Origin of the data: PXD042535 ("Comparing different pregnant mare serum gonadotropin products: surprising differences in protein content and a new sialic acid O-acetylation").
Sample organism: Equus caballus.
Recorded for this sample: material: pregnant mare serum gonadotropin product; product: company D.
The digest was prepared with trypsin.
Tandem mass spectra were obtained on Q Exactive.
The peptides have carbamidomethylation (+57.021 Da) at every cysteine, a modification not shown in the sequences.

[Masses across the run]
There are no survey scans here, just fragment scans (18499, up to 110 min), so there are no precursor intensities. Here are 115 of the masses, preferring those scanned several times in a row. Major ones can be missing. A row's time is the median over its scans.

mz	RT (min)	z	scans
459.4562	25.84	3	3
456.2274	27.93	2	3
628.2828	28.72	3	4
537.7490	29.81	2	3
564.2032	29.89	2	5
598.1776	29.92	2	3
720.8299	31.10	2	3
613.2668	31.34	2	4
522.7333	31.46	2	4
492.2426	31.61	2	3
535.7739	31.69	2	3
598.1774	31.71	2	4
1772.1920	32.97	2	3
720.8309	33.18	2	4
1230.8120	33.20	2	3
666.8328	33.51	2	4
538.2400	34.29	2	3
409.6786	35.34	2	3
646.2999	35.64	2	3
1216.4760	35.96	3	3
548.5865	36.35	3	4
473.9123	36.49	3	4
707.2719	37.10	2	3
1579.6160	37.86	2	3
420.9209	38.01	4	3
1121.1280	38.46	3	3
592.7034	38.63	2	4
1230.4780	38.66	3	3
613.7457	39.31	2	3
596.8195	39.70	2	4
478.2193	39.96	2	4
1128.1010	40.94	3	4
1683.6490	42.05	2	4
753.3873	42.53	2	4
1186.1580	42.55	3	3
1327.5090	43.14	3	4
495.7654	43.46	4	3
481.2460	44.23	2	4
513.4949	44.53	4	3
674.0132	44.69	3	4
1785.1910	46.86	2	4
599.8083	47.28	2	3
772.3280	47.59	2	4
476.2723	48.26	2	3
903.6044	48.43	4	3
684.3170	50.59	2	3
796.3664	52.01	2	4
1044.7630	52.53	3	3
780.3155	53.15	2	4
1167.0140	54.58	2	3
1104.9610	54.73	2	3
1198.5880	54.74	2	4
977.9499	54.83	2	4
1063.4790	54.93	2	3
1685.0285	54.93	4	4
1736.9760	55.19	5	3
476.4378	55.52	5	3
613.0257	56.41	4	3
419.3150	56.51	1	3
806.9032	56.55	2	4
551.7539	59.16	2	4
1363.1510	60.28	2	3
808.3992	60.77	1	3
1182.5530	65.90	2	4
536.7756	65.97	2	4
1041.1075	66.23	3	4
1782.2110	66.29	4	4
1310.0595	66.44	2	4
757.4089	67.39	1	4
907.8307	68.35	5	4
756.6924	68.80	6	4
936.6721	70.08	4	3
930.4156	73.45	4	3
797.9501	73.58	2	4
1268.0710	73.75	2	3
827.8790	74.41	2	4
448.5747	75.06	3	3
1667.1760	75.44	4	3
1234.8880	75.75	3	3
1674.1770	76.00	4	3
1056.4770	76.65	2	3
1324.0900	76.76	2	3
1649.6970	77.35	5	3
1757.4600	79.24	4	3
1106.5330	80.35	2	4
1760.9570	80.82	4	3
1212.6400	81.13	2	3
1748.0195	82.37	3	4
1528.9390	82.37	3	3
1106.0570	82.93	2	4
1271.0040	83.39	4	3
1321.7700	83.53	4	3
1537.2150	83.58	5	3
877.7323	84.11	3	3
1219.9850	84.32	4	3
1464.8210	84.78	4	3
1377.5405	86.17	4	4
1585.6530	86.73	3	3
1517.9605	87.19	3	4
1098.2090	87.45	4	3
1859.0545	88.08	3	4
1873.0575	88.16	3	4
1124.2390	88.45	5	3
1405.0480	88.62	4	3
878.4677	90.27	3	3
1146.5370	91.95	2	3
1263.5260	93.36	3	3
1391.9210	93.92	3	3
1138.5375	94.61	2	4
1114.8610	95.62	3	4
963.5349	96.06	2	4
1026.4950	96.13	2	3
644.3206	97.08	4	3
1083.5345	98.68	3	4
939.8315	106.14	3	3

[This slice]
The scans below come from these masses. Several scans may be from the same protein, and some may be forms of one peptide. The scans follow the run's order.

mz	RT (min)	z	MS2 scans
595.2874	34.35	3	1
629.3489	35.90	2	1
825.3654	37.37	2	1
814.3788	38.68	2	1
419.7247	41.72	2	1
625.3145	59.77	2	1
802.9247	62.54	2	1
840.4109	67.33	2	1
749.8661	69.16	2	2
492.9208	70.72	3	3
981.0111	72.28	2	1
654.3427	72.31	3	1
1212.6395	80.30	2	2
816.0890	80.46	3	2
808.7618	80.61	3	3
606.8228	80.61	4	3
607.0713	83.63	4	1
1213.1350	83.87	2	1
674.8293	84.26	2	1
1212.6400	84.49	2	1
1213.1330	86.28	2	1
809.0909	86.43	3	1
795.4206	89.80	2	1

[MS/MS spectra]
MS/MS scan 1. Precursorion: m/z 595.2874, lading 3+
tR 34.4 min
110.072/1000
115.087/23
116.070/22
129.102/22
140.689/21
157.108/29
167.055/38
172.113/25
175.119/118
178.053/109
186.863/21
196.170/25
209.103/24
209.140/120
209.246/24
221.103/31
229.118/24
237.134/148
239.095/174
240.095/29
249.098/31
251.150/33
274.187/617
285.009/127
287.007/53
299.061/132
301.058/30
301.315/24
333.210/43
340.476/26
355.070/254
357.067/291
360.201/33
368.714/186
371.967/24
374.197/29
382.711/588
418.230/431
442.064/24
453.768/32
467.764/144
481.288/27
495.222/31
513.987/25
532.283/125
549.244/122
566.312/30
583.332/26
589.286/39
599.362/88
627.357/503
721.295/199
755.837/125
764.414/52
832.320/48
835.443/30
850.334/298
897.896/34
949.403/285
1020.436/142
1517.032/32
Explained peaks: 175.119 (y1), 274.187 (y2), 549.244 (y4), 721.295 (y6), 850.334 (y7), 949.403 (y8), 1020.436 (y9), 627.357 (b5), 764.414 (b6), 382.711 (b6++), 418.230 (b7++), 467.764 (b8++), 532.283 (b9++), 755.837 (b13++), 157.108 (y1-H2O), 832.320 (y7-H2O), 481.288 (b4-H2O), 374.197 (b6-NH3++), 599.362 (a5), 589.286 (prec-H2O+++), 209.103 (int(HA)), 229.118 (int(VE)), 110.072 (Imm-H)
Match: RQLTQHAVEGDCDVR
Probability: 0.99
Other possibilities: none close

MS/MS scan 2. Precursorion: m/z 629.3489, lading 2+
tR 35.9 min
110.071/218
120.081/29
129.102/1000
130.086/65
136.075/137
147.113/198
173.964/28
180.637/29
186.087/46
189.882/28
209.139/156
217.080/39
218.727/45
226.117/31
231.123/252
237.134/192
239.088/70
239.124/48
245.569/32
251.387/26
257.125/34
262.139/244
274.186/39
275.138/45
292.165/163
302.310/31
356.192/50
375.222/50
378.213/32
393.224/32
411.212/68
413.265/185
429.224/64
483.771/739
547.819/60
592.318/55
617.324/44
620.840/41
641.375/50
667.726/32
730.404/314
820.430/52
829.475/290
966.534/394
Explained peaks: 147.113 (y1), 262.139 (y2), 375.222 (y3), 617.324 (y5), 730.404 (y6), 829.475 (y7), 966.534 (y8), 483.771 (y8++), 547.819 (y9++), 292.165 (b2), 429.224 (b3), 641.375 (b5), 378.213 (b6++), 129.102 (y1-H2O), 130.086 (y1-NH3), 275.138 (b2-NH3), 411.212 (b3-H2O), 620.840 (prec-NH3++), 209.139 (int(HV-CO)), 237.134 (int(HV)), 356.192 (int(LNQ)), 110.071 (Imm-H), 136.075 (Imm-Y)
Match: YKHVLNQIDK
Probability: 0.99
Other possibilities: none close

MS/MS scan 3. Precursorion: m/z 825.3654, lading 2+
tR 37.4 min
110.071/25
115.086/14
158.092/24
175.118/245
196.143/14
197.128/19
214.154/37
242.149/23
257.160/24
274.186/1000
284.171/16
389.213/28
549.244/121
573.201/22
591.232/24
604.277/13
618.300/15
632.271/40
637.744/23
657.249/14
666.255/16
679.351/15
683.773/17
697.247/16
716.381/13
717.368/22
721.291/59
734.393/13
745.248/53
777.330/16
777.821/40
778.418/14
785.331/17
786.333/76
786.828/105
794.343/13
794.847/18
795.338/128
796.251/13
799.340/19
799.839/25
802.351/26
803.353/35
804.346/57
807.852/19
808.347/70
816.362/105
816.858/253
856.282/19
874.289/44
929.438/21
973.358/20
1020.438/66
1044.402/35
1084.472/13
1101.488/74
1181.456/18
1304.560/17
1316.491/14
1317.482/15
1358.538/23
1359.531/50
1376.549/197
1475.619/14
Against scan 1, this peptide measures about 134.12 Da lighter. Shared peaks include that scan's y1, y2, y4 and y6.
Explained peaks: 175.118 (y1), 274.186 (y2), 389.213 (y3), 549.244 (y4), 721.291 (y6), 242.149 (b2), 679.351 (b6), 778.418 (b7), 929.438 (b8), 1101.488 (b10), 1376.549 (b12), 1475.619 (b13), 158.092 (y1-NH3), 257.160 (y2-NH3), 1084.472 (b10-NH3), 1358.538 (b12-H2O), 1359.531 (b12-NH3), 214.154 (a2), 816.362 (prec-H2O++), 816.858 (prec-NH3++), 110.071 (Imm-H)
Match: QLTQHAVEGDCDVR + a sodium ion in place of a proton (+21.982 Da) (site open)
Probability: 0.90
Other possibilities: none close

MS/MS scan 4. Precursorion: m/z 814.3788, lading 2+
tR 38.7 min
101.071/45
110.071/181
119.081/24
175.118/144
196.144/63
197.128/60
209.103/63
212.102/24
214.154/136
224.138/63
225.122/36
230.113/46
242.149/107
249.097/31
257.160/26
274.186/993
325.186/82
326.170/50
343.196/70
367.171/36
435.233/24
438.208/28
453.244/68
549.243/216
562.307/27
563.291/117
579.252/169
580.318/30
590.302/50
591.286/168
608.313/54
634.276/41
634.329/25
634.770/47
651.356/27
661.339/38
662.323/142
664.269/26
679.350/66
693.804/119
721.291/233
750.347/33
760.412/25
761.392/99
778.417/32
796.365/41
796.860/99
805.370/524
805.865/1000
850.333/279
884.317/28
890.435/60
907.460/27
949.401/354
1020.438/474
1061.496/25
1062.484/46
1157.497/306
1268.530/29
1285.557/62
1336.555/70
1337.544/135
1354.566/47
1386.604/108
Compared with scan 3, this peptide measures about 21.97 Da lighter. Shared peaks include scan 3's b2, b6, b7, y1, y2, y4 and y6. Shifted by that mass: scan 3's b8 to 907.460, b12 to 1354.566.
Explained peaks: 175.118 (y1), 274.186 (y2), 549.243 (y4), 664.269 (y5), 721.291 (y6), 850.333 (y7), 949.401 (y8), 1020.438 (y9), 1157.497 (y10), 579.252 (y10++), 1285.557 (y11), 1386.604 (y12), 693.804 (y12++), 750.347 (y13++), 242.149 (b2), 343.196 (b3), 608.313 (b5), 679.350 (b6), 778.417 (b7), 907.460 (b8), 1354.566 (b12), 257.160 (y2-NH3), 1268.530 (y11-NH3), 634.276 (y11-H2O++), 634.770 (y11-NH3++), 224.138 (b2-H2O), 225.122 (b2-NH3), 325.186 (b3-H2O), 326.170 (b3-NH3), 453.244 (b4-H2O), 590.302 (b5-H2O), 591.286 (b5-NH3), 661.339 (b6-H2O), 662.323 (b6-NH3), 760.412 (b7-H2O), 761.392 (b7-NH3), 890.435 (b8-NH3), 1061.496 (b10-H2O), 1062.484 (b10-NH3), 1336.555 (b12-H2O), 1337.544 (b12-NH3), 101.071 (a1), 214.154 (a2), 580.318 (a5), 651.356 (a6), 805.370 (prec-H2O++), 805.865 (prec-NH3++), 209.103 (int(HA)), 212.102 (int(TQ-H2O)), 230.113 (int(TQ)), 367.171 (int(TQH)), 438.208 (int(TQHA)), 110.071 (Imm-H)
Match: QLTQHAVEGDCDVR
Probability: 0.99
Other possibilities: none close

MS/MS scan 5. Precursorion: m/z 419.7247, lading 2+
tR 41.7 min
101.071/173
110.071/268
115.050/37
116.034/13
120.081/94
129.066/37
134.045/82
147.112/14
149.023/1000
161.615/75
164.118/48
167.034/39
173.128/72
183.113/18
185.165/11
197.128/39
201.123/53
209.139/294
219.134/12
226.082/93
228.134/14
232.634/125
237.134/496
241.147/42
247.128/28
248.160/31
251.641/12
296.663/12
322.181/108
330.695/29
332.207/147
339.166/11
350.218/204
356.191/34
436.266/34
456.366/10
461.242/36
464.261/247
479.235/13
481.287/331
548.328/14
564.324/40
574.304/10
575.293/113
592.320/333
Explained peaks: 134.045 (y1), 247.128 (y2), 237.134 (b2), 350.218 (b3), 464.261 (b4), 232.634 (b4++), 592.320 (b5), 296.663 (b5++), 116.034 (y1-H2O), 332.207 (b3-H2O), 574.304 (b5-H2O), 575.293 (b5-NH3), 209.139 (a2), 436.266 (a4), 564.324 (a5), 228.134 (int(LN)), 356.191 (int(LNQ)), 101.071 (Imm-Q), 110.071 (Imm-H)
Match: HVLNQID
Probability: 0.95
Other possibilities: none close

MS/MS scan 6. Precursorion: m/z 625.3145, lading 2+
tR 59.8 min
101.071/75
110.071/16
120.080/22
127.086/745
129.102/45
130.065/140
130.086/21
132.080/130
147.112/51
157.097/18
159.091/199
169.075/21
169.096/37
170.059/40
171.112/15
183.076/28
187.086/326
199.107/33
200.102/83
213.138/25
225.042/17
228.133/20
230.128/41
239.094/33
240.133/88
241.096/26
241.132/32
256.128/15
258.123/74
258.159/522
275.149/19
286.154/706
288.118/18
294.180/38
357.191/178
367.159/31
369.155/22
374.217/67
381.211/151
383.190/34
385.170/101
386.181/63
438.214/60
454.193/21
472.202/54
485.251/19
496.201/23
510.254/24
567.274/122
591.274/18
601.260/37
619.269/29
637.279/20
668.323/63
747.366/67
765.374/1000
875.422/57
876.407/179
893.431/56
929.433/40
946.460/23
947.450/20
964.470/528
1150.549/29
Explained peaks: 147.112 (y1), 294.180 (y2), 381.211 (y3), 510.254 (y4), 567.274 (y5), 668.323 (y6), 765.374 (y7), 383.190 (y7++), 893.431 (y8), 964.470 (y9), 1150.549 (y10), 286.154 (b2), 357.191 (b3), 485.251 (b4), 129.102 (y1-H2O), 130.086 (y1-NH3), 747.366 (y7-H2O), 875.422 (y8-H2O), 876.407 (y8-NH3), 438.214 (y8-H2O++), 946.460 (y9-H2O), 947.450 (y9-NH3), 258.159 (a2), 171.112 (int(PT-CO)), 199.107 (int(PT)), 200.102 (int(AQ)), 230.128 (int(WA-CO)), 256.128 (int(PTG)), 258.123 (int(WA)), 288.118 (int(TGE)), 385.170 (int(PTGE)), 386.181 (int(WAQ)), 472.202 (int(PTGES)), 619.269 (int(PTGESF)), 101.071 (Imm-Q), 120.080 (Imm-F), 159.091 (Imm-W)
Match: VWAQPTGESFK
Probability: 0.99
Other possibilities: none close

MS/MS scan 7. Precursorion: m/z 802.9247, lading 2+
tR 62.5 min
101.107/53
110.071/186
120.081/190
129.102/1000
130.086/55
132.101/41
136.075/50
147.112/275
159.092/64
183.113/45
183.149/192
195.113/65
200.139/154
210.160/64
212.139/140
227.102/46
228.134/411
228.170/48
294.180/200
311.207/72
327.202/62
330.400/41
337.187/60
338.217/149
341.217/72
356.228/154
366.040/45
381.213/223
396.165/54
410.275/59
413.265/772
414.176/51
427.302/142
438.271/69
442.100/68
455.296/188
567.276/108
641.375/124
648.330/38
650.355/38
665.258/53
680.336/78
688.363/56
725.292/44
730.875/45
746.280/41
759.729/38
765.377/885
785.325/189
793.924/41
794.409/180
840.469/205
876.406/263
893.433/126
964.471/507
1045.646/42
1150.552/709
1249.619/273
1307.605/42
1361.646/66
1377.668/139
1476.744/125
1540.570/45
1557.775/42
Against scan 6, this peptide measures about 355.22 Da heavier. Recurring here: that scan's y1, y2, y3, y5, y7, y8, y9 and y10. Shifted by that mass: that scan's b2 to 641.375 (b5 here), b4 to 840.469 (b7 here).
Explained peaks: 147.112 (y1), 294.180 (y2), 381.213 (y3), 567.276 (y5), 765.377 (y7), 893.433 (y8), 964.471 (y9), 1150.552 (y10), 1249.619 (y11), 1377.668 (y12), 1476.744 (y13), 228.170 (b2), 356.228 (b3), 455.296 (b4), 641.375 (b5), 840.469 (b7), 129.102 (y1-H2O), 130.086 (y1-NH3), 876.406 (y8-NH3), 680.336 (y12-H2O++), 210.160 (b2-H2O), 338.217 (b3-H2O), 438.271 (b4-NH3), 101.107 (a1), 427.302 (a4), 793.924 (prec-H2O++), 794.409 (prec-NH3++), 200.139 (int(VQ-CO)), 228.134 (int(VQ)), 327.202 (int(VQV)), 120.081 (Imm-F), 159.092 (Imm-W)
Match: KVQVWAQPTGESFK
Probability: 0.99
Other possibilities: none close

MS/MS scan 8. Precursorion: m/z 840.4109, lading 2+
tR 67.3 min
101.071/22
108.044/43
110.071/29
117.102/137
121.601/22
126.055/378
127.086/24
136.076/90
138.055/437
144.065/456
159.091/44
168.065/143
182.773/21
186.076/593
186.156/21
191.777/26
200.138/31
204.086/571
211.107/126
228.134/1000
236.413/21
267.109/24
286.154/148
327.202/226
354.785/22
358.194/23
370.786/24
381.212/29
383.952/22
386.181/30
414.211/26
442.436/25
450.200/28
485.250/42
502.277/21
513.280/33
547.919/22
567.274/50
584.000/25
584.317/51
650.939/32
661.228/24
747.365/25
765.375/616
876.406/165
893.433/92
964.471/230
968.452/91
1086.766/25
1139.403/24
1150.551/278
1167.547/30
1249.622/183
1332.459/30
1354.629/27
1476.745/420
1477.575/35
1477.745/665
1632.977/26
Explained peaks: 381.212 (y3), 567.274 (y5), 765.375 (y7), 893.433 (y8), 964.471 (y9), 1150.551 (y10), 1249.622 (y11), 228.134 (b2), 327.202 (b3), 513.280 (b4), 584.317 (b5), 747.365 (y7-H2O), 876.406 (y8-NH3), 211.107 (b2-NH3), 200.138 (a2), 138.055 (HexNAc fragment oxonium), 144.065 (HexNAc fragment oxonium), 168.065 (HexNAc-2H2O oxonium), 186.076 (HexNAc-H2O oxonium), 204.086 (HexNAc oxonium), 1476.745 (Y0), 286.154 (int(VW)), 386.181 (int(WAQ)), 414.211 (int(QVW)), 485.250 (int(QVWA)), 101.071 (Imm-Q), 159.091 (Imm-W), 1477.745 (Y0 isotope)
Match: VQVWAQPTGESFK and O-linked sugar of composition HexNAc1 (+203.079 Da), position not fixed by the fragments
Probability: 0.90
Other possibilities: none close

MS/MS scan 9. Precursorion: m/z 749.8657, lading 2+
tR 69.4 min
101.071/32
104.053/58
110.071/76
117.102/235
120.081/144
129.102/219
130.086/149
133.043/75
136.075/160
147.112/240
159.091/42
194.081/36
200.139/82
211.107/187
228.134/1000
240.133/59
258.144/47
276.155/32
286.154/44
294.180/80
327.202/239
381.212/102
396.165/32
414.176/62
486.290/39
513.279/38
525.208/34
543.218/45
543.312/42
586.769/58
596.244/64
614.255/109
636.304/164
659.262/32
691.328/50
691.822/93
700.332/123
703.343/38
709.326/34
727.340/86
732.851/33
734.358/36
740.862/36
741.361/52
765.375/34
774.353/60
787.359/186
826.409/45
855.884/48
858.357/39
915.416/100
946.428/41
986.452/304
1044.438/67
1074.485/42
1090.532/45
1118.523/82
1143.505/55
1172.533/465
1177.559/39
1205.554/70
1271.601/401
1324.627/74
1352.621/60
Compared with scan 7, the neutral mass is about 106.12 Da lighter. Shared peaks include that scan's y1, y2 and y3.
Explained peaks: 147.112 (y1), 294.180 (y2), 381.212 (y3), 787.359 (y7), 915.416 (y8), 986.452 (y9), 1172.533 (y10), 586.769 (y10++), 1271.601 (y11), 636.304 (y11++), 700.332 (y12++), 228.134 (b2), 327.202 (b3), 513.279 (b4), 1118.523 (b10), 1205.554 (b11), 1352.621 (b12), 129.102 (y1-H2O), 130.086 (y1-NH3), 691.328 (y12-H2O++), 691.822 (y12-NH3++), 211.107 (b2-NH3), 200.139 (a2), 1090.532 (a10), 1177.559 (a11), 1324.627 (a12), 740.862 (prec-H2O++), 741.361 (prec-NH3++), 286.154 (int(VW)), 101.071 (Imm-Q), 120.081 (Imm-F), 159.091 (Imm-W)
Match: VQVWAQPTGESFK plus a sodium ion in place of a proton (+21.982 Da), site not determined
Probability: 0.90
Other possibilities: none close

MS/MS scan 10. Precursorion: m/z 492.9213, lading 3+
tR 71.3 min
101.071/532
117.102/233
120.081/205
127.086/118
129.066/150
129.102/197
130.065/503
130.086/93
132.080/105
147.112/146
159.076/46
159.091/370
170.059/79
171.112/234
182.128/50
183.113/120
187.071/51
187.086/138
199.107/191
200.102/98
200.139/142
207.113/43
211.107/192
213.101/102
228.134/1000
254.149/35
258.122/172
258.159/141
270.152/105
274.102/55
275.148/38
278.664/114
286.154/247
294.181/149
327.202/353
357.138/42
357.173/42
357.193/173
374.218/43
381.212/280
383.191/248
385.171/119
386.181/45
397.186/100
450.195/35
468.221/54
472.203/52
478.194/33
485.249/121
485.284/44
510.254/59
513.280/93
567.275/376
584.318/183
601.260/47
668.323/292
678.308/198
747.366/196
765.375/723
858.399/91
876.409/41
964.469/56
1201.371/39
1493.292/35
Compared with scan 9, the neutral mass is about 21.97 Da lighter. Recurring here: that scan's b2, b3, b4, y1, y2 and y3. Moved by the same mass: scan 9's y7 to 765.375, y9 to 964.469.
Explained peaks: 147.112 (y1), 294.181 (y2), 381.212 (y3), 510.254 (y4), 567.275 (y5), 668.323 (y6), 765.375 (y7), 383.191 (y7++), 964.469 (y9), 228.134 (b2), 327.202 (b3), 513.280 (b4), 584.318 (b5), 129.102 (y1-H2O), 130.086 (y1-NH3), 747.366 (y7-H2O), 876.409 (y8-NH3), 211.107 (b2-NH3), 200.139 (a2), 485.284 (a4), 159.076 (int(TG)), 171.112 (int(PT-CO)), 187.071 (int(GE)), 199.107 (int(PT)), 200.102 (int(AQ)), 258.122 (int(WA)), 258.159 (int(VW-CO)), 274.102 (int(GES)), 286.154 (int(VW)), 357.193 (int(VWA)), 385.171 (int(PTGE)), 386.181 (int(WAQ)), 472.203 (int(PTGES)), 485.249 (int(QVWA)), 101.071 (Imm-Q), 120.081 (Imm-F), 159.091 (Imm-W)
Match: VQVWAQPTGESFK
Probability: 0.99
Other possibilities: none close

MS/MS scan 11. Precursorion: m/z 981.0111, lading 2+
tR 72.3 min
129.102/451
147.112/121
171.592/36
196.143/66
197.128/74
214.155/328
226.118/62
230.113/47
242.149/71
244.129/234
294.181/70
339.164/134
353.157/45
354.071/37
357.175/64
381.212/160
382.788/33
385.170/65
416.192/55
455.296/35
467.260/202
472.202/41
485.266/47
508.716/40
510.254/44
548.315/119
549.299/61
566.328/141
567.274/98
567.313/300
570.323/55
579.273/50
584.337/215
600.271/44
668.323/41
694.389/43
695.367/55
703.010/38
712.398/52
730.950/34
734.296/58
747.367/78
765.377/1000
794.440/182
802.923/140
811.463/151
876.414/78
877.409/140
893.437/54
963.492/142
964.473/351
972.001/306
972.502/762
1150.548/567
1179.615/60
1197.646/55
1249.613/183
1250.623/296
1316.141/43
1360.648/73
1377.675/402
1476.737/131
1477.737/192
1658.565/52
Against scan 7, this peptide measures about 356.17 Da heavier. Recurring here: scan 7's y5, y7, y8, y9, y10, y11, y12 and y13. Moved by the same mass: that scan's b2 to 584.337 (b5 here), b3 to 712.398 (b6 here), b4 to 811.463 (b7 here).
Explained peaks: 147.112 (y1), 294.181 (y2), 381.212 (y3), 510.254 (y4), 567.274 (y5), 668.323 (y6), 765.377 (y7), 893.437 (y8), 964.473 (y9), 1150.548 (y10), 1249.613 (y11), 1377.675 (y12), 1476.737 (y13), 802.923 (y14++), 242.149 (b2), 357.175 (b3), 485.266 (b4), 584.337 (b5), 712.398 (b6), 811.463 (b7), 129.102 (y1-H2O), 747.367 (y7-H2O), 876.414 (y8-NH3), 1360.648 (y12-NH3), 339.164 (b3-H2O), 467.260 (b4-H2O), 566.328 (b5-H2O), 567.313 (b5-NH3), 694.389 (b6-H2O), 695.367 (b6-NH3), 794.440 (b7-NH3), 1179.615 (b10-NH3), 214.155 (a2), 972.001 (prec-H2O++), 972.502 (prec-NH3++), 226.118 (int(QP)), 244.129 (int(DK)), 385.170 (int(PTGE)), 455.296 (int(KVQV)), 472.202 (int(PTGES)), 1477.737 (y13 isotope)
Match: QIDKVQVWAQPTGESFK
Probability: 0.99
Other possibilities: none close

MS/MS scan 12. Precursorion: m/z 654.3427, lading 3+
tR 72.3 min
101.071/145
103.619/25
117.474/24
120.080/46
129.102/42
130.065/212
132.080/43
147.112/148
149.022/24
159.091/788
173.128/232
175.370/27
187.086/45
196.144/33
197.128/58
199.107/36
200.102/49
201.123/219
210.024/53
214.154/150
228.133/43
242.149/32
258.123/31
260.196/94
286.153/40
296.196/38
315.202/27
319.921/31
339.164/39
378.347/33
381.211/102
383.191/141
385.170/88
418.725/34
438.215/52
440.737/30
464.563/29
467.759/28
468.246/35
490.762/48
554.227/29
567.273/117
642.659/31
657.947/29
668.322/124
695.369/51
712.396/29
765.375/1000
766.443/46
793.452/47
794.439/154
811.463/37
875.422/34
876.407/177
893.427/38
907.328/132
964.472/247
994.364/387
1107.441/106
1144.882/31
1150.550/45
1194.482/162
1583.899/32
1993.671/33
Same neutral mass as scan 11, at another charge and at about the same time. Shared peaks include scan 11's y1, y3, y5, y6, y7, y8, y9 and y10.
Explained peaks: 147.112 (y1), 381.211 (y3), 567.273 (y5), 668.322 (y6), 765.375 (y7), 383.191 (y7++), 893.427 (y8), 964.472 (y9), 1150.550 (y10), 242.149 (b2), 712.396 (b6), 811.463 (b7), 129.102 (y1-H2O), 875.422 (y8-H2O), 876.407 (y8-NH3), 438.215 (y8-H2O++), 339.164 (b3-H2O), 468.246 (b4-NH3), 695.369 (b6-NH3), 793.452 (b7-H2O), 794.439 (b7-NH3), 490.762 (b8-NH3++), 101.071 (a1), 214.154 (a2), 199.107 (int(PT)), 200.102 (int(AQ)), 228.133 (int(VQ)), 258.123 (int(WA)), 286.153 (int(VW)), 385.170 (int(PTGE)), 120.080 (Imm-F), 159.091 (Imm-W)
Match: QIDKVQVWAQPTGESFK
Probability: 0.99
Other possibilities: none close

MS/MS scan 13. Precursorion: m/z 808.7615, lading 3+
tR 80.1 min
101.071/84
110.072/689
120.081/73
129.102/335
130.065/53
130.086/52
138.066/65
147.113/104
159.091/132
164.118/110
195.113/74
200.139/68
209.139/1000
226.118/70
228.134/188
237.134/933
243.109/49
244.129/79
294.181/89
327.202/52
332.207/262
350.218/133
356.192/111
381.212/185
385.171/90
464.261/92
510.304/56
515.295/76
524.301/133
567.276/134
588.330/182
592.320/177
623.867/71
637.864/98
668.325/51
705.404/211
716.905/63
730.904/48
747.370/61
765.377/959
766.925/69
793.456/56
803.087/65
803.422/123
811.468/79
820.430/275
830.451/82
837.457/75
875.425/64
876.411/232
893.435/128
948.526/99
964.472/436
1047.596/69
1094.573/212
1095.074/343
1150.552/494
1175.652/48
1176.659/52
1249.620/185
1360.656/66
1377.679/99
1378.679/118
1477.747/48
Compared with scan 11, this peptide measures about 463.26 Da heavier. The peaks in common include that scan's y5, y6, y7, y8, y9, y10, y11 and y12. Moved by the same mass: that scan's b2 to 705.404 (b6 here), b3 to 820.430 (b7 here), b4 to 948.526 (b8 here), b5 to 1047.596 (b9 here), b6 to 1175.652 (b10 here).
Explained peaks: 147.113 (y1), 294.181 (y2), 381.212 (y3), 567.276 (y5), 668.325 (y6), 765.377 (y7), 893.435 (y8), 964.472 (y9), 1150.552 (y10), 1249.620 (y11), 1377.679 (y12), 1094.573 (y19++), 237.134 (b2), 350.218 (b3), 464.261 (b4), 592.320 (b5), 705.404 (b6), 820.430 (b7), 948.526 (b8), 1047.596 (b9), 524.301 (b9++), 1175.652 (b10), 588.330 (b10++), 637.864 (b11++), 730.904 (b12++), 830.451 (b14++), 129.102 (y1-H2O), 130.086 (y1-NH3), 747.370 (y7-H2O), 875.425 (y8-H2O), 876.411 (y8-NH3), 1360.656 (y12-NH3), 332.207 (b3-H2O), 515.295 (b9-H2O++), 209.139 (a2), 803.087 (prec-NH3+++), 200.139 (int(LN-CO)), 226.118 (int(QP)), 228.134 (int(LN)), 243.109 (int(NQ)), 244.129 (int(DK)), 327.202 (int(VLN)), 356.192 (int(LNQ)), 385.171 (int(PTGE)), 101.071 (Imm-Q), 110.072 (Imm-H), 120.081 (Imm-F), 159.091 (Imm-W), 803.422 (prec-NH3+++ isotope), 1095.074 (y19++ isotope), 1176.659 (b10 isotope), 1378.679 (y12 isotope)
Match: HVLNQIDKVQVWAQPTGESFK
Probability: 0.99
Other possibilities: none close

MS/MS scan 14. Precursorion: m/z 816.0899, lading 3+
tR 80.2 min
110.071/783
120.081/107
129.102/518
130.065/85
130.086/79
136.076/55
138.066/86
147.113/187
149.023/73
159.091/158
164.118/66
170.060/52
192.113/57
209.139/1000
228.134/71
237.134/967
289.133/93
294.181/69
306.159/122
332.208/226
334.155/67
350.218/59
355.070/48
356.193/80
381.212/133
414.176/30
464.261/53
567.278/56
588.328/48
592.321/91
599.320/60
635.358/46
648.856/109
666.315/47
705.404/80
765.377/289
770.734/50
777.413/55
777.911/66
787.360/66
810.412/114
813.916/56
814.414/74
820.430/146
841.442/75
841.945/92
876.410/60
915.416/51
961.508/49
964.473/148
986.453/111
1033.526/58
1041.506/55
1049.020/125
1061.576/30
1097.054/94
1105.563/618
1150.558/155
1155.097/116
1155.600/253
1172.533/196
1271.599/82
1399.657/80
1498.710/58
Explained peaks: no assignments
Match: not identified

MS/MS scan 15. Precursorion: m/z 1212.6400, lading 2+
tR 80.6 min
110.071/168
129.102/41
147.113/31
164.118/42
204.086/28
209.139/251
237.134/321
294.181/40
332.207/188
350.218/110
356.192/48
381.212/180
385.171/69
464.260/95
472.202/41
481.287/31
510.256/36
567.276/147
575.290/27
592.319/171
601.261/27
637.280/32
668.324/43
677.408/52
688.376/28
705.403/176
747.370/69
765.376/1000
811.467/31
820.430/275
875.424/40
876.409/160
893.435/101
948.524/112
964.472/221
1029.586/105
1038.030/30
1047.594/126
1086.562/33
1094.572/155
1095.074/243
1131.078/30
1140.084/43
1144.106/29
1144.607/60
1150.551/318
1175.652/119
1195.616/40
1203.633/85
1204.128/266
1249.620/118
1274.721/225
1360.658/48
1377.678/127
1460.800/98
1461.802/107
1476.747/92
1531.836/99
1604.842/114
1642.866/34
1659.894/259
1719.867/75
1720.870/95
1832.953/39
Same neutral mass as scan 13, at another charge and at about the same time. Recurring here: scan 13's y6, y7, y8, y9, y10, y11, y12 and y19++.
Explained peaks: 147.113 (y1), 294.181 (y2), 381.212 (y3), 510.256 (y4), 567.276 (y5), 668.324 (y6), 765.376 (y7), 893.435 (y8), 964.472 (y9), 1150.551 (y10), 1249.620 (y11), 1377.678 (y12), 1476.747 (y13), 1604.842 (y14), 1719.867 (y15), 1832.953 (y16), 1038.030 (y18++), 1094.572 (y19++), 1144.106 (y20++), 237.134 (b2), 350.218 (b3), 464.260 (b4), 592.319 (b5), 705.403 (b6), 820.430 (b7), 948.524 (b8), 1047.594 (b9), 1175.652 (b10), 1274.721 (b11), 1460.800 (b12), 1531.836 (b13), 1659.894 (b14), 129.102 (y1-H2O), 747.370 (y7-H2O), 875.424 (y8-H2O), 876.409 (y8-NH3), 1360.658 (y12-NH3), 332.207 (b3-H2O), 575.290 (b5-NH3), 688.376 (b6-NH3), 1029.586 (b9-H2O), 1642.866 (b14-NH3), 1131.078 (b20-NH3++), 209.139 (a2), 677.408 (a6), 1203.633 (prec-H2O++), 1204.128 (prec-NH3++), 356.192 (int(LNQ)), 385.171 (int(PTGE)), 472.202 (int(PTGES)), 110.071 (Imm-H), 1095.074 (y19++ isotope), 1144.607 (y20++ isotope), 1461.802 (b12 isotope), 1720.870 (y15 isotope)
Match: HVLNQIDKVQVWAQPTGESFK
Probability: 0.99
Other possibilities: none close

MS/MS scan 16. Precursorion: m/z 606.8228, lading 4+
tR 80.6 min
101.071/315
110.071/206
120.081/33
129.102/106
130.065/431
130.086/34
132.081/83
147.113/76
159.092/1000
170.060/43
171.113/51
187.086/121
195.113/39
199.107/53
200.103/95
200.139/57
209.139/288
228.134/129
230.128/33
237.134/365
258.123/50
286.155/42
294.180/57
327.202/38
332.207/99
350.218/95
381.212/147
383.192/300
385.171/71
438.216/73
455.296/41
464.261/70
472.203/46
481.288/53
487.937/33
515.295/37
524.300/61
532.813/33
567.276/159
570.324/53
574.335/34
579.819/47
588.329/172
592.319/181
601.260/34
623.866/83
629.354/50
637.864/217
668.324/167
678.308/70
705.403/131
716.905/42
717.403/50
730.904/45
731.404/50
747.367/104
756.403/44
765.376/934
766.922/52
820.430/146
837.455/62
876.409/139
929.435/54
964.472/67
The same neutral mass as scan 13, at another charge. Recurring here: that scan's b12++, y1, y2, y3, y5, y6, y7 and y9.
Explained peaks: 147.113 (y1), 294.180 (y2), 381.212 (y3), 567.276 (y5), 668.324 (y6), 765.376 (y7), 383.192 (y7++), 964.472 (y9), 237.134 (b2), 350.218 (b3), 464.261 (b4), 592.319 (b5), 705.403 (b6), 820.430 (b7), 524.300 (b9++), 588.329 (b10++), 637.864 (b11++), 730.904 (b12++), 129.102 (y1-H2O), 130.086 (y1-NH3), 747.367 (y7-H2O), 876.409 (y8-NH3), 438.216 (y8-H2O++), 332.207 (b3-H2O), 515.295 (b9-H2O++), 579.819 (b10-NH3++), 629.354 (b11-NH3++), 209.139 (a2), 171.113 (int(PT-CO)), 199.107 (int(PT)), 200.103 (int(AQ)), 200.139 (int(LN-CO)), 228.134 (int(LN)), 230.128 (int(WA-CO)), 258.123 (int(WA)), 286.155 (int(VW)), 327.202 (int(VLN)), 385.171 (int(PTGE)), 455.296 (int(KVQV)), 472.203 (int(PTGES)), 101.071 (Imm-Q), 110.071 (Imm-H), 120.081 (Imm-F), 159.092 (Imm-W), 731.404 (b12++ isotope)
Match: HVLNQIDKVQVWAQPTGESFK
Probability: 0.99
Other possibilities: none close

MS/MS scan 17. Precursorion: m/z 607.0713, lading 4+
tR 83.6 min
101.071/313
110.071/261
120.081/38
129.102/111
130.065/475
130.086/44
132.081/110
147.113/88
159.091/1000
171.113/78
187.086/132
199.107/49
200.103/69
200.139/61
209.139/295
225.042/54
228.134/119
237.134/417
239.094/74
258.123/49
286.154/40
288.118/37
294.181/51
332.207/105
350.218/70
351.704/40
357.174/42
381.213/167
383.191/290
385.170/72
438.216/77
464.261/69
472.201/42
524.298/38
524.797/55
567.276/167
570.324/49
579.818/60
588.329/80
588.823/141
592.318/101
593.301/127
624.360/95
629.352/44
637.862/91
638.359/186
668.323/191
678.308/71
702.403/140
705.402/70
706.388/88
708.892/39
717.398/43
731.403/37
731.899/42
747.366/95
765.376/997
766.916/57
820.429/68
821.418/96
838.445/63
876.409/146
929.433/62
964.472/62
Explained peaks: 147.113 (y1), 294.181 (y2), 381.213 (y3), 567.276 (y5), 668.323 (y6), 765.376 (y7), 383.191 (y7++), 964.472 (y9), 237.134 (b2), 350.218 (b3), 464.261 (b4), 592.318 (b5), 705.402 (b6), 820.429 (b7), 524.298 (b9++), 588.329 (b10++), 637.862 (b11++), 129.102 (y1-H2O), 130.086 (y1-NH3), 747.366 (y7-H2O), 876.409 (y8-NH3), 438.216 (y8-H2O++), 332.207 (b3-H2O), 579.818 (b10-NH3++), 629.352 (b11-NH3++), 209.139 (a2), 171.113 (int(PT-CO)), 199.107 (int(PT)), 200.103 (int(AQ)), 200.139 (int(LN-CO)), 228.134 (int(LN)), 258.123 (int(WA)), 286.154 (int(VW)), 288.118 (int(TGE)), 357.174 (int(QID)), 385.170 (int(PTGE)), 472.201 (int(PTGES)), 101.071 (Imm-Q), 110.071 (Imm-H), 120.081 (Imm-F), 159.091 (Imm-W), 524.797 (b9++ isotope), 638.359 (b11++ isotope)
Match: HVLNQIDKVQVWAQPTGESFK isolated at M+1
Probability: 0.30
Other possibilities: HVLNQIDKVQ(deam)VWAQPTGESFK [0.30]; HVLNQ(deam)IDKVQVWAQPTGESFK [0.25]

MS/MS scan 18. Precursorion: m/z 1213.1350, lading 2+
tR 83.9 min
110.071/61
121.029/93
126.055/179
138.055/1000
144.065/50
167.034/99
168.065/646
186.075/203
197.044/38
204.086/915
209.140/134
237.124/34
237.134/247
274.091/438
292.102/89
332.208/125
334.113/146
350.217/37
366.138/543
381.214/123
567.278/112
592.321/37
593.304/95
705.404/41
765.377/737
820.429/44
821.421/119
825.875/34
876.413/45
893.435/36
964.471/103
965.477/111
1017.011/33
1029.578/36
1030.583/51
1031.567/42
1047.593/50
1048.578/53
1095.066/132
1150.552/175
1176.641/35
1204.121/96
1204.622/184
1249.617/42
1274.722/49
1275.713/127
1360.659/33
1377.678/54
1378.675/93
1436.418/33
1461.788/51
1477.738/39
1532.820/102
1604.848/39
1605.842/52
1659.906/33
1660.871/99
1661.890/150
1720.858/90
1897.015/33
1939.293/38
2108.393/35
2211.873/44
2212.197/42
Relative to scan 15, this peptide measures about 0.99 Da heavier. The peaks in common include that scan's b9, y3, y5, y7, y8, y9, y10 and y11. Moved by the same mass: scan 15's b10 to 1176.641, b11 to 1275.713, b12 to 1461.788, b13 to 1532.820, b14 to 1660.871.
Explained peaks: 381.214 (y3), 567.278 (y5), 765.377 (y7), 893.435 (y8), 964.471 (y9), 1150.552 (y10), 1249.617 (y11), 1378.675 (y12), 1477.738 (y13), 1605.842 (y14), 1720.858 (y15), 1095.066 (y19++), 237.134 (b2), 350.217 (b3), 592.321 (b5), 705.404 (b6), 820.429 (b7), 1047.593 (b9), 1176.641 (b10), 1275.713 (b11), 1461.788 (b12), 1532.820 (b13), 1660.871 (b14), 876.413 (y8-NH3), 1360.659 (y12-H2O), 332.208 (b3-H2O), 1029.578 (b9-H2O), 1030.583 (b9-NH3), 209.140 (a2), 1204.121 (prec-H2O++), 1204.622 (prec-NH3++), 110.071 (Imm-H), 965.477 (y9 isotope)
Match: HVLNQIDKVQ(deam)VWAQPTGESFK
Probability: 0.95
Other possibilities: none close

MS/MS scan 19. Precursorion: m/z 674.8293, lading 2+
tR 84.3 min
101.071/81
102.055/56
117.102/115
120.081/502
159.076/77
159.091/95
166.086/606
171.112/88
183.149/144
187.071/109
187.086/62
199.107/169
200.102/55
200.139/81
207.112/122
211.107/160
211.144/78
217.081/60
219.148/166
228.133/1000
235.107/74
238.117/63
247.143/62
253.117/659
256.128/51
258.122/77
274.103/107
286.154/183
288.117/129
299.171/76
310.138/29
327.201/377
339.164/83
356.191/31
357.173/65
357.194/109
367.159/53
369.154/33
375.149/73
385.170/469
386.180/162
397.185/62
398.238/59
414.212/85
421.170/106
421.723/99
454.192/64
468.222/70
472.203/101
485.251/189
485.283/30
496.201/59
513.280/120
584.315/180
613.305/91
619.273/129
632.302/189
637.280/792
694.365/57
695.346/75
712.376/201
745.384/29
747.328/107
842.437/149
Against scan 10, this peptide measures about 128.10 Da lighter. The peaks in common include scan 10's b2, b3, b4 and b5. Moved by the same mass: that scan's y2 to 166.086 (y1 here), y3 to 253.117 (y2 here), y7 to 637.280 (y6 here).
Explained peaks: 166.086 (y1), 253.117 (y2), 637.280 (y6), 228.133 (b2), 327.201 (b3), 513.280 (b4), 584.315 (b5), 712.376 (b6), 235.107 (y2-H2O), 421.170 (y4-H2O), 619.273 (y6-H2O), 747.328 (y7-H2O), 211.107 (b2-NH3), 694.365 (b6-H2O), 695.346 (b6-NH3), 200.139 (a2), 485.283 (a4), 159.076 (int(TG)), 171.112 (int(PT-CO)), 187.071 (int(GE)), 199.107 (int(PT)), 200.102 (int(AQ)), 217.081 (int(ES)), 238.117 (int(PTG-H2O)), 256.128 (int(PTG)), 258.122 (int(WA)), 274.103 (int(GES)), 286.154 (int(VW)), 288.117 (int(TGE)), 375.149 (int(TGES)), 385.170 (int(PTGE)), 386.180 (int(WAQ)), 414.212 (int(QVW)), 472.203 (int(PTGES)), 485.251 (int(QVWA)), 101.071 (Imm-Q), 102.055 (Imm-E), 120.081 (Imm-F), 159.091 (Imm-W)
Match: VQVWAQPTGESF
Probability: 0.99
Other possibilities: none close

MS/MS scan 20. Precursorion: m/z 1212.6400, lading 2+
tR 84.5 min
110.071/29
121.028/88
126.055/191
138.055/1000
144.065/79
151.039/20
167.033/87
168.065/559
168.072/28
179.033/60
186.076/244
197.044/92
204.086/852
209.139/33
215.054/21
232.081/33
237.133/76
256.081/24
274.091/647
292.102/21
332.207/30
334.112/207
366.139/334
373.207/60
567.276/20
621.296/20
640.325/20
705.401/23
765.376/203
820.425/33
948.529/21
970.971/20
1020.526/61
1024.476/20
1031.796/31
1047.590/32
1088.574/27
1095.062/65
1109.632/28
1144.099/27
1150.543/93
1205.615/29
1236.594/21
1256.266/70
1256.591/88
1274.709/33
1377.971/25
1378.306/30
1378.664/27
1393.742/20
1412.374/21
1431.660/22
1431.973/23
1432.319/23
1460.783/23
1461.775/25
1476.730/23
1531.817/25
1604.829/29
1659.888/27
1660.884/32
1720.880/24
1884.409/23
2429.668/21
Same precursor as scan 15, but 4 min later. Recurring here: that scan's b13, b14, y5, y7, y10, y13, y14 and y20++.
Explained peaks: 567.276 (y5), 765.376 (y7), 1150.543 (y10), 1476.730 (y13), 1604.829 (y14), 1144.099 (y20++), 237.133 (b2), 705.401 (b6), 820.425 (b7), 948.529 (b8), 1047.590 (b9), 1274.709 (b11), 1460.783 (b12), 1531.817 (b13), 1659.888 (b14), 332.207 (b3-H2O), 209.139 (a2), 110.071 (Imm-H), 1461.775 (b12 isotope), 1660.884 (b14 isotope)
Match: HVLNQIDKVQVWAQPTGESFK
Probability: 0.90
Other possibilities: none close

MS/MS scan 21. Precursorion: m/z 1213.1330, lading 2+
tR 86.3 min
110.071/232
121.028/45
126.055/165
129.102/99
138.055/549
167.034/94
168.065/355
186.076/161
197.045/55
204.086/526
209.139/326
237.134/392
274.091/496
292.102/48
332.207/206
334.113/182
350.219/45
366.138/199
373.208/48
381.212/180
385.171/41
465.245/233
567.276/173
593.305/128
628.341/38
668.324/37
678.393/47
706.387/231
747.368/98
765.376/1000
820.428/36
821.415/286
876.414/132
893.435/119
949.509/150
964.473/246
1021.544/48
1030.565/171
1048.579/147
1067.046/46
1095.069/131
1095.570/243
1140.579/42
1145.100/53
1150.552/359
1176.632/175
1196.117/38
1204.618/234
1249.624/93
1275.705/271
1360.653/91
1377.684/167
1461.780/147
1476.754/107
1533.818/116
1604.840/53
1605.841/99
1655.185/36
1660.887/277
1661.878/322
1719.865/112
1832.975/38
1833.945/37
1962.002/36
Same precursor as scan 18, but 2 min later. A modification may sit on another residue here, which would move the fragments between the two sites. Shared peaks include that scan's y3, y5, y7, y8, y9, y10, y11 and y19++.
Explained peaks: 381.212 (y3), 567.276 (y5), 668.324 (y6), 765.376 (y7), 893.435 (y8), 964.473 (y9), 1150.552 (y10), 1249.624 (y11), 1377.684 (y12), 1476.754 (y13), 1604.840 (y14), 1719.865 (y15), 1095.069 (y19++), 237.134 (b2), 350.219 (b3), 465.245 (b4), 593.305 (b5), 706.387 (b6), 821.415 (b7), 949.509 (b8), 1048.579 (b9), 1176.632 (b10), 1275.705 (b11), 1461.780 (b12), 1660.887 (b14), 129.102 (y1-H2O), 747.368 (y7-H2O), 876.414 (y8-NH3), 1360.653 (y12-NH3), 332.207 (b3-H2O), 1030.565 (b9-H2O), 209.139 (a2), 678.393 (a6), 1204.618 (prec-NH3++), 385.171 (int(PTGE)), 110.071 (Imm-H), 1095.570 (y19++ isotope), 1605.841 (y14 isotope), 1661.878 (b14 isotope)
Match: HVLN(deam)QIDKVQVWAQPTGESFK
Probability: 0.95
Other possibilities: HVLNQ(deam)IDKVQVWAQPTGESFK [0.05]
Same sequence; the site is what is uncertain.

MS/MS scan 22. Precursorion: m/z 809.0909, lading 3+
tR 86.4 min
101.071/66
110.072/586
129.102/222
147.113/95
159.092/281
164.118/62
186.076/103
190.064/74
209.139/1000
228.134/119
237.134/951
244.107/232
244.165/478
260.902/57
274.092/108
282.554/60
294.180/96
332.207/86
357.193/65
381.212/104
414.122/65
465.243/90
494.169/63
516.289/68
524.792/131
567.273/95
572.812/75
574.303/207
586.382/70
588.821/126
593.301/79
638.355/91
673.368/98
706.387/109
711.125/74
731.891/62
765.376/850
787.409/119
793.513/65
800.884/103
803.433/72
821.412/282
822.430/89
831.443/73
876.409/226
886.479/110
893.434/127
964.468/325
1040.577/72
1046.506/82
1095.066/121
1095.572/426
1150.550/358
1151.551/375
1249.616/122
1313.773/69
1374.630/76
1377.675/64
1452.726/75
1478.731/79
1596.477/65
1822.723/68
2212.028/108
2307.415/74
Same neutral mass as scan 21, at another charge and at about the same time. The peaks in common include that scan's y5, y7, y8, y9, y10, y11, y12 and y19++.
Explained peaks: 147.113 (y1), 294.180 (y2), 381.212 (y3), 567.273 (y5), 765.376 (y7), 893.434 (y8), 964.468 (y9), 1150.550 (y10), 1249.616 (y11), 1377.675 (y12), 1095.066 (y19++), 237.134 (b2), 465.243 (b4), 593.301 (b5), 706.387 (b6), 821.412 (b7), 524.792 (b9++), 588.821 (b10++), 638.355 (b11++), 129.102 (y1-H2O), 876.409 (y8-NH3), 332.207 (b3-H2O), 822.430 (b14-NH3++), 209.139 (a2), 228.134 (int(VQ)), 357.193 (int(VWA)), 101.071 (Imm-Q), 110.072 (Imm-H), 159.092 (Imm-W), 1151.551 (y10 isotope)
Match: HVLN(deam)QIDKVQVWAQPTGESFK
Probability: 0.95
Other possibilities: none close

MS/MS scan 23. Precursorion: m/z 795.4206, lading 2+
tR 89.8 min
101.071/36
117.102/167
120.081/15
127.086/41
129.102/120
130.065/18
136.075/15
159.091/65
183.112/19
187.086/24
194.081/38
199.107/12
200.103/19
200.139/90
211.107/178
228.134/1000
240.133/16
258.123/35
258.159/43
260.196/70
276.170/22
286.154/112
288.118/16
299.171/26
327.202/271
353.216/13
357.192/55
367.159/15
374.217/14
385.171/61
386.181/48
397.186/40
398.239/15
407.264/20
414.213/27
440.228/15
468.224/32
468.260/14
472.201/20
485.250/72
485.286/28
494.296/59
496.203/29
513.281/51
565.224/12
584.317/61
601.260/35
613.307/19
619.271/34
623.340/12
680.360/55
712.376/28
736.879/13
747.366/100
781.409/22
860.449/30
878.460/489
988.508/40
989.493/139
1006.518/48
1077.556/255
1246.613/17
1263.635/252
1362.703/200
Relative to scan 10, the neutral mass is about 113.08 Da heavier. The peaks in common include scan 10's b2, b3, b4 and b5. Moved by the same mass: that scan's y1 to 260.196 (y2 here), y2 to 407.264 (y3 here), y3 to 494.296 (y4 here), y4 to 623.340 (y5 here), y5 to 680.360 (y6 here).
Explained peaks: 260.196 (y2), 407.264 (y3), 494.296 (y4), 623.340 (y5), 680.360 (y6), 781.409 (y7), 878.460 (y8), 1006.518 (y9), 1077.556 (y10), 1263.635 (y11), 1362.703 (y12), 228.134 (b2), 327.202 (b3), 513.281 (b4), 584.317 (b5), 712.376 (b6), 860.449 (y8-H2O), 988.508 (y9-H2O), 989.493 (y9-NH3), 1246.613 (y11-NH3), 736.879 (y13-H2O++), 211.107 (b2-NH3), 200.139 (a2), 485.286 (a4), 199.107 (int(PT)), 200.103 (int(AQ)), 258.123 (int(WA)), 258.159 (int(VW-CO)), 276.170 (int(FK)), 286.154 (int(VW)), 288.118 (int(TGE)), 357.192 (int(VWA)), 385.171 (int(PTGE)), 386.181 (int(WAQ)), 414.213 (int(QVW)), 472.201 (int(PTGES)), 485.250 (int(QVWA)), 619.271 (int(PTGESF)), 101.071 (Imm-Q), 120.081 (Imm-F), 159.091 (Imm-W)
Match: VQVWAQPTGESFKL
Probability: 0.99
Other possibilities: none close

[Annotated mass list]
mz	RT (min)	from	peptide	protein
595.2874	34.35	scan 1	RQLTQHAVEGDCDVR	AHSG
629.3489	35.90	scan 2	YKHVLNQIDK	AHSG
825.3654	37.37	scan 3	QLTQHAVEGDCDVR and a sodium ion in place of a proton (+21.982 Da), position not fixed by the fragments	AHSG
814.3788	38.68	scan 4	QLTQHAVEGDCDVR	AHSG
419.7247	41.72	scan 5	HVLNQID	AHSG
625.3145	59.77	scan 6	VWAQPTGESFK	AHSG
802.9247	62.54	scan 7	KVQVWAQPTGESFK	AHSG
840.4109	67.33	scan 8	VQVWAQPTGESFK and O-linked sugar of composition HexNAc1 (+203.079 Da), position not fixed by the fragments	AHSG
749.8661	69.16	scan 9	VQVWAQPTGESFK with a sodium ion in place of a proton (+21.982 Da); the site is not settled	AHSG
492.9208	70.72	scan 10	VQVWAQPTGESFK	AHSG
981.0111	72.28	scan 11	QIDKVQVWAQPTGESFK	AHSG
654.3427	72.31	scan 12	QIDKVQVWAQPTGESFK	AHSG
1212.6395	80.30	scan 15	HVLNQIDKVQVWAQPTGESFK	AHSG
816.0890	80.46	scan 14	unlabelled	-
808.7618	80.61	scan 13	HVLNQIDKVQVWAQPTGESFK	AHSG
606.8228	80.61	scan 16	HVLNQIDKVQVWAQPTGESFK	AHSG
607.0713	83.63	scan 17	HVLNQIDKVQVWAQPTGESFK isolated at M+1 (modification uncertain)	AHSG
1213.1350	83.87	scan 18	HVLNQIDKVQ(deam)VWAQPTGESFK	AHSG
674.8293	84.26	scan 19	VQVWAQPTGESF	AHSG
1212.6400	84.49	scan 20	HVLNQIDKVQVWAQPTGESFK	AHSG
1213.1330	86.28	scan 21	HVLN(deam)QIDKVQVWAQPTGESFK (site uncertain)	AHSG
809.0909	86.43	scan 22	HVLN(deam)QIDKVQVWAQPTGESFK	AHSG
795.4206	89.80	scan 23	VQVWAQPTGESFKL	AHSG

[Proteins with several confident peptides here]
- Scans 1, 2, 3, 4, 5, 6, 7, 8, 9, 10, 11, 12, 13, 15, 16, 17, 18, 19, 20, 21, 22 and 23: 11 peptides of Alpha-2-HS-glycoprotein (AHSG, A0A5F5Q0V8). These scans cover residues 56-79 and 102-116 of its 363 residues.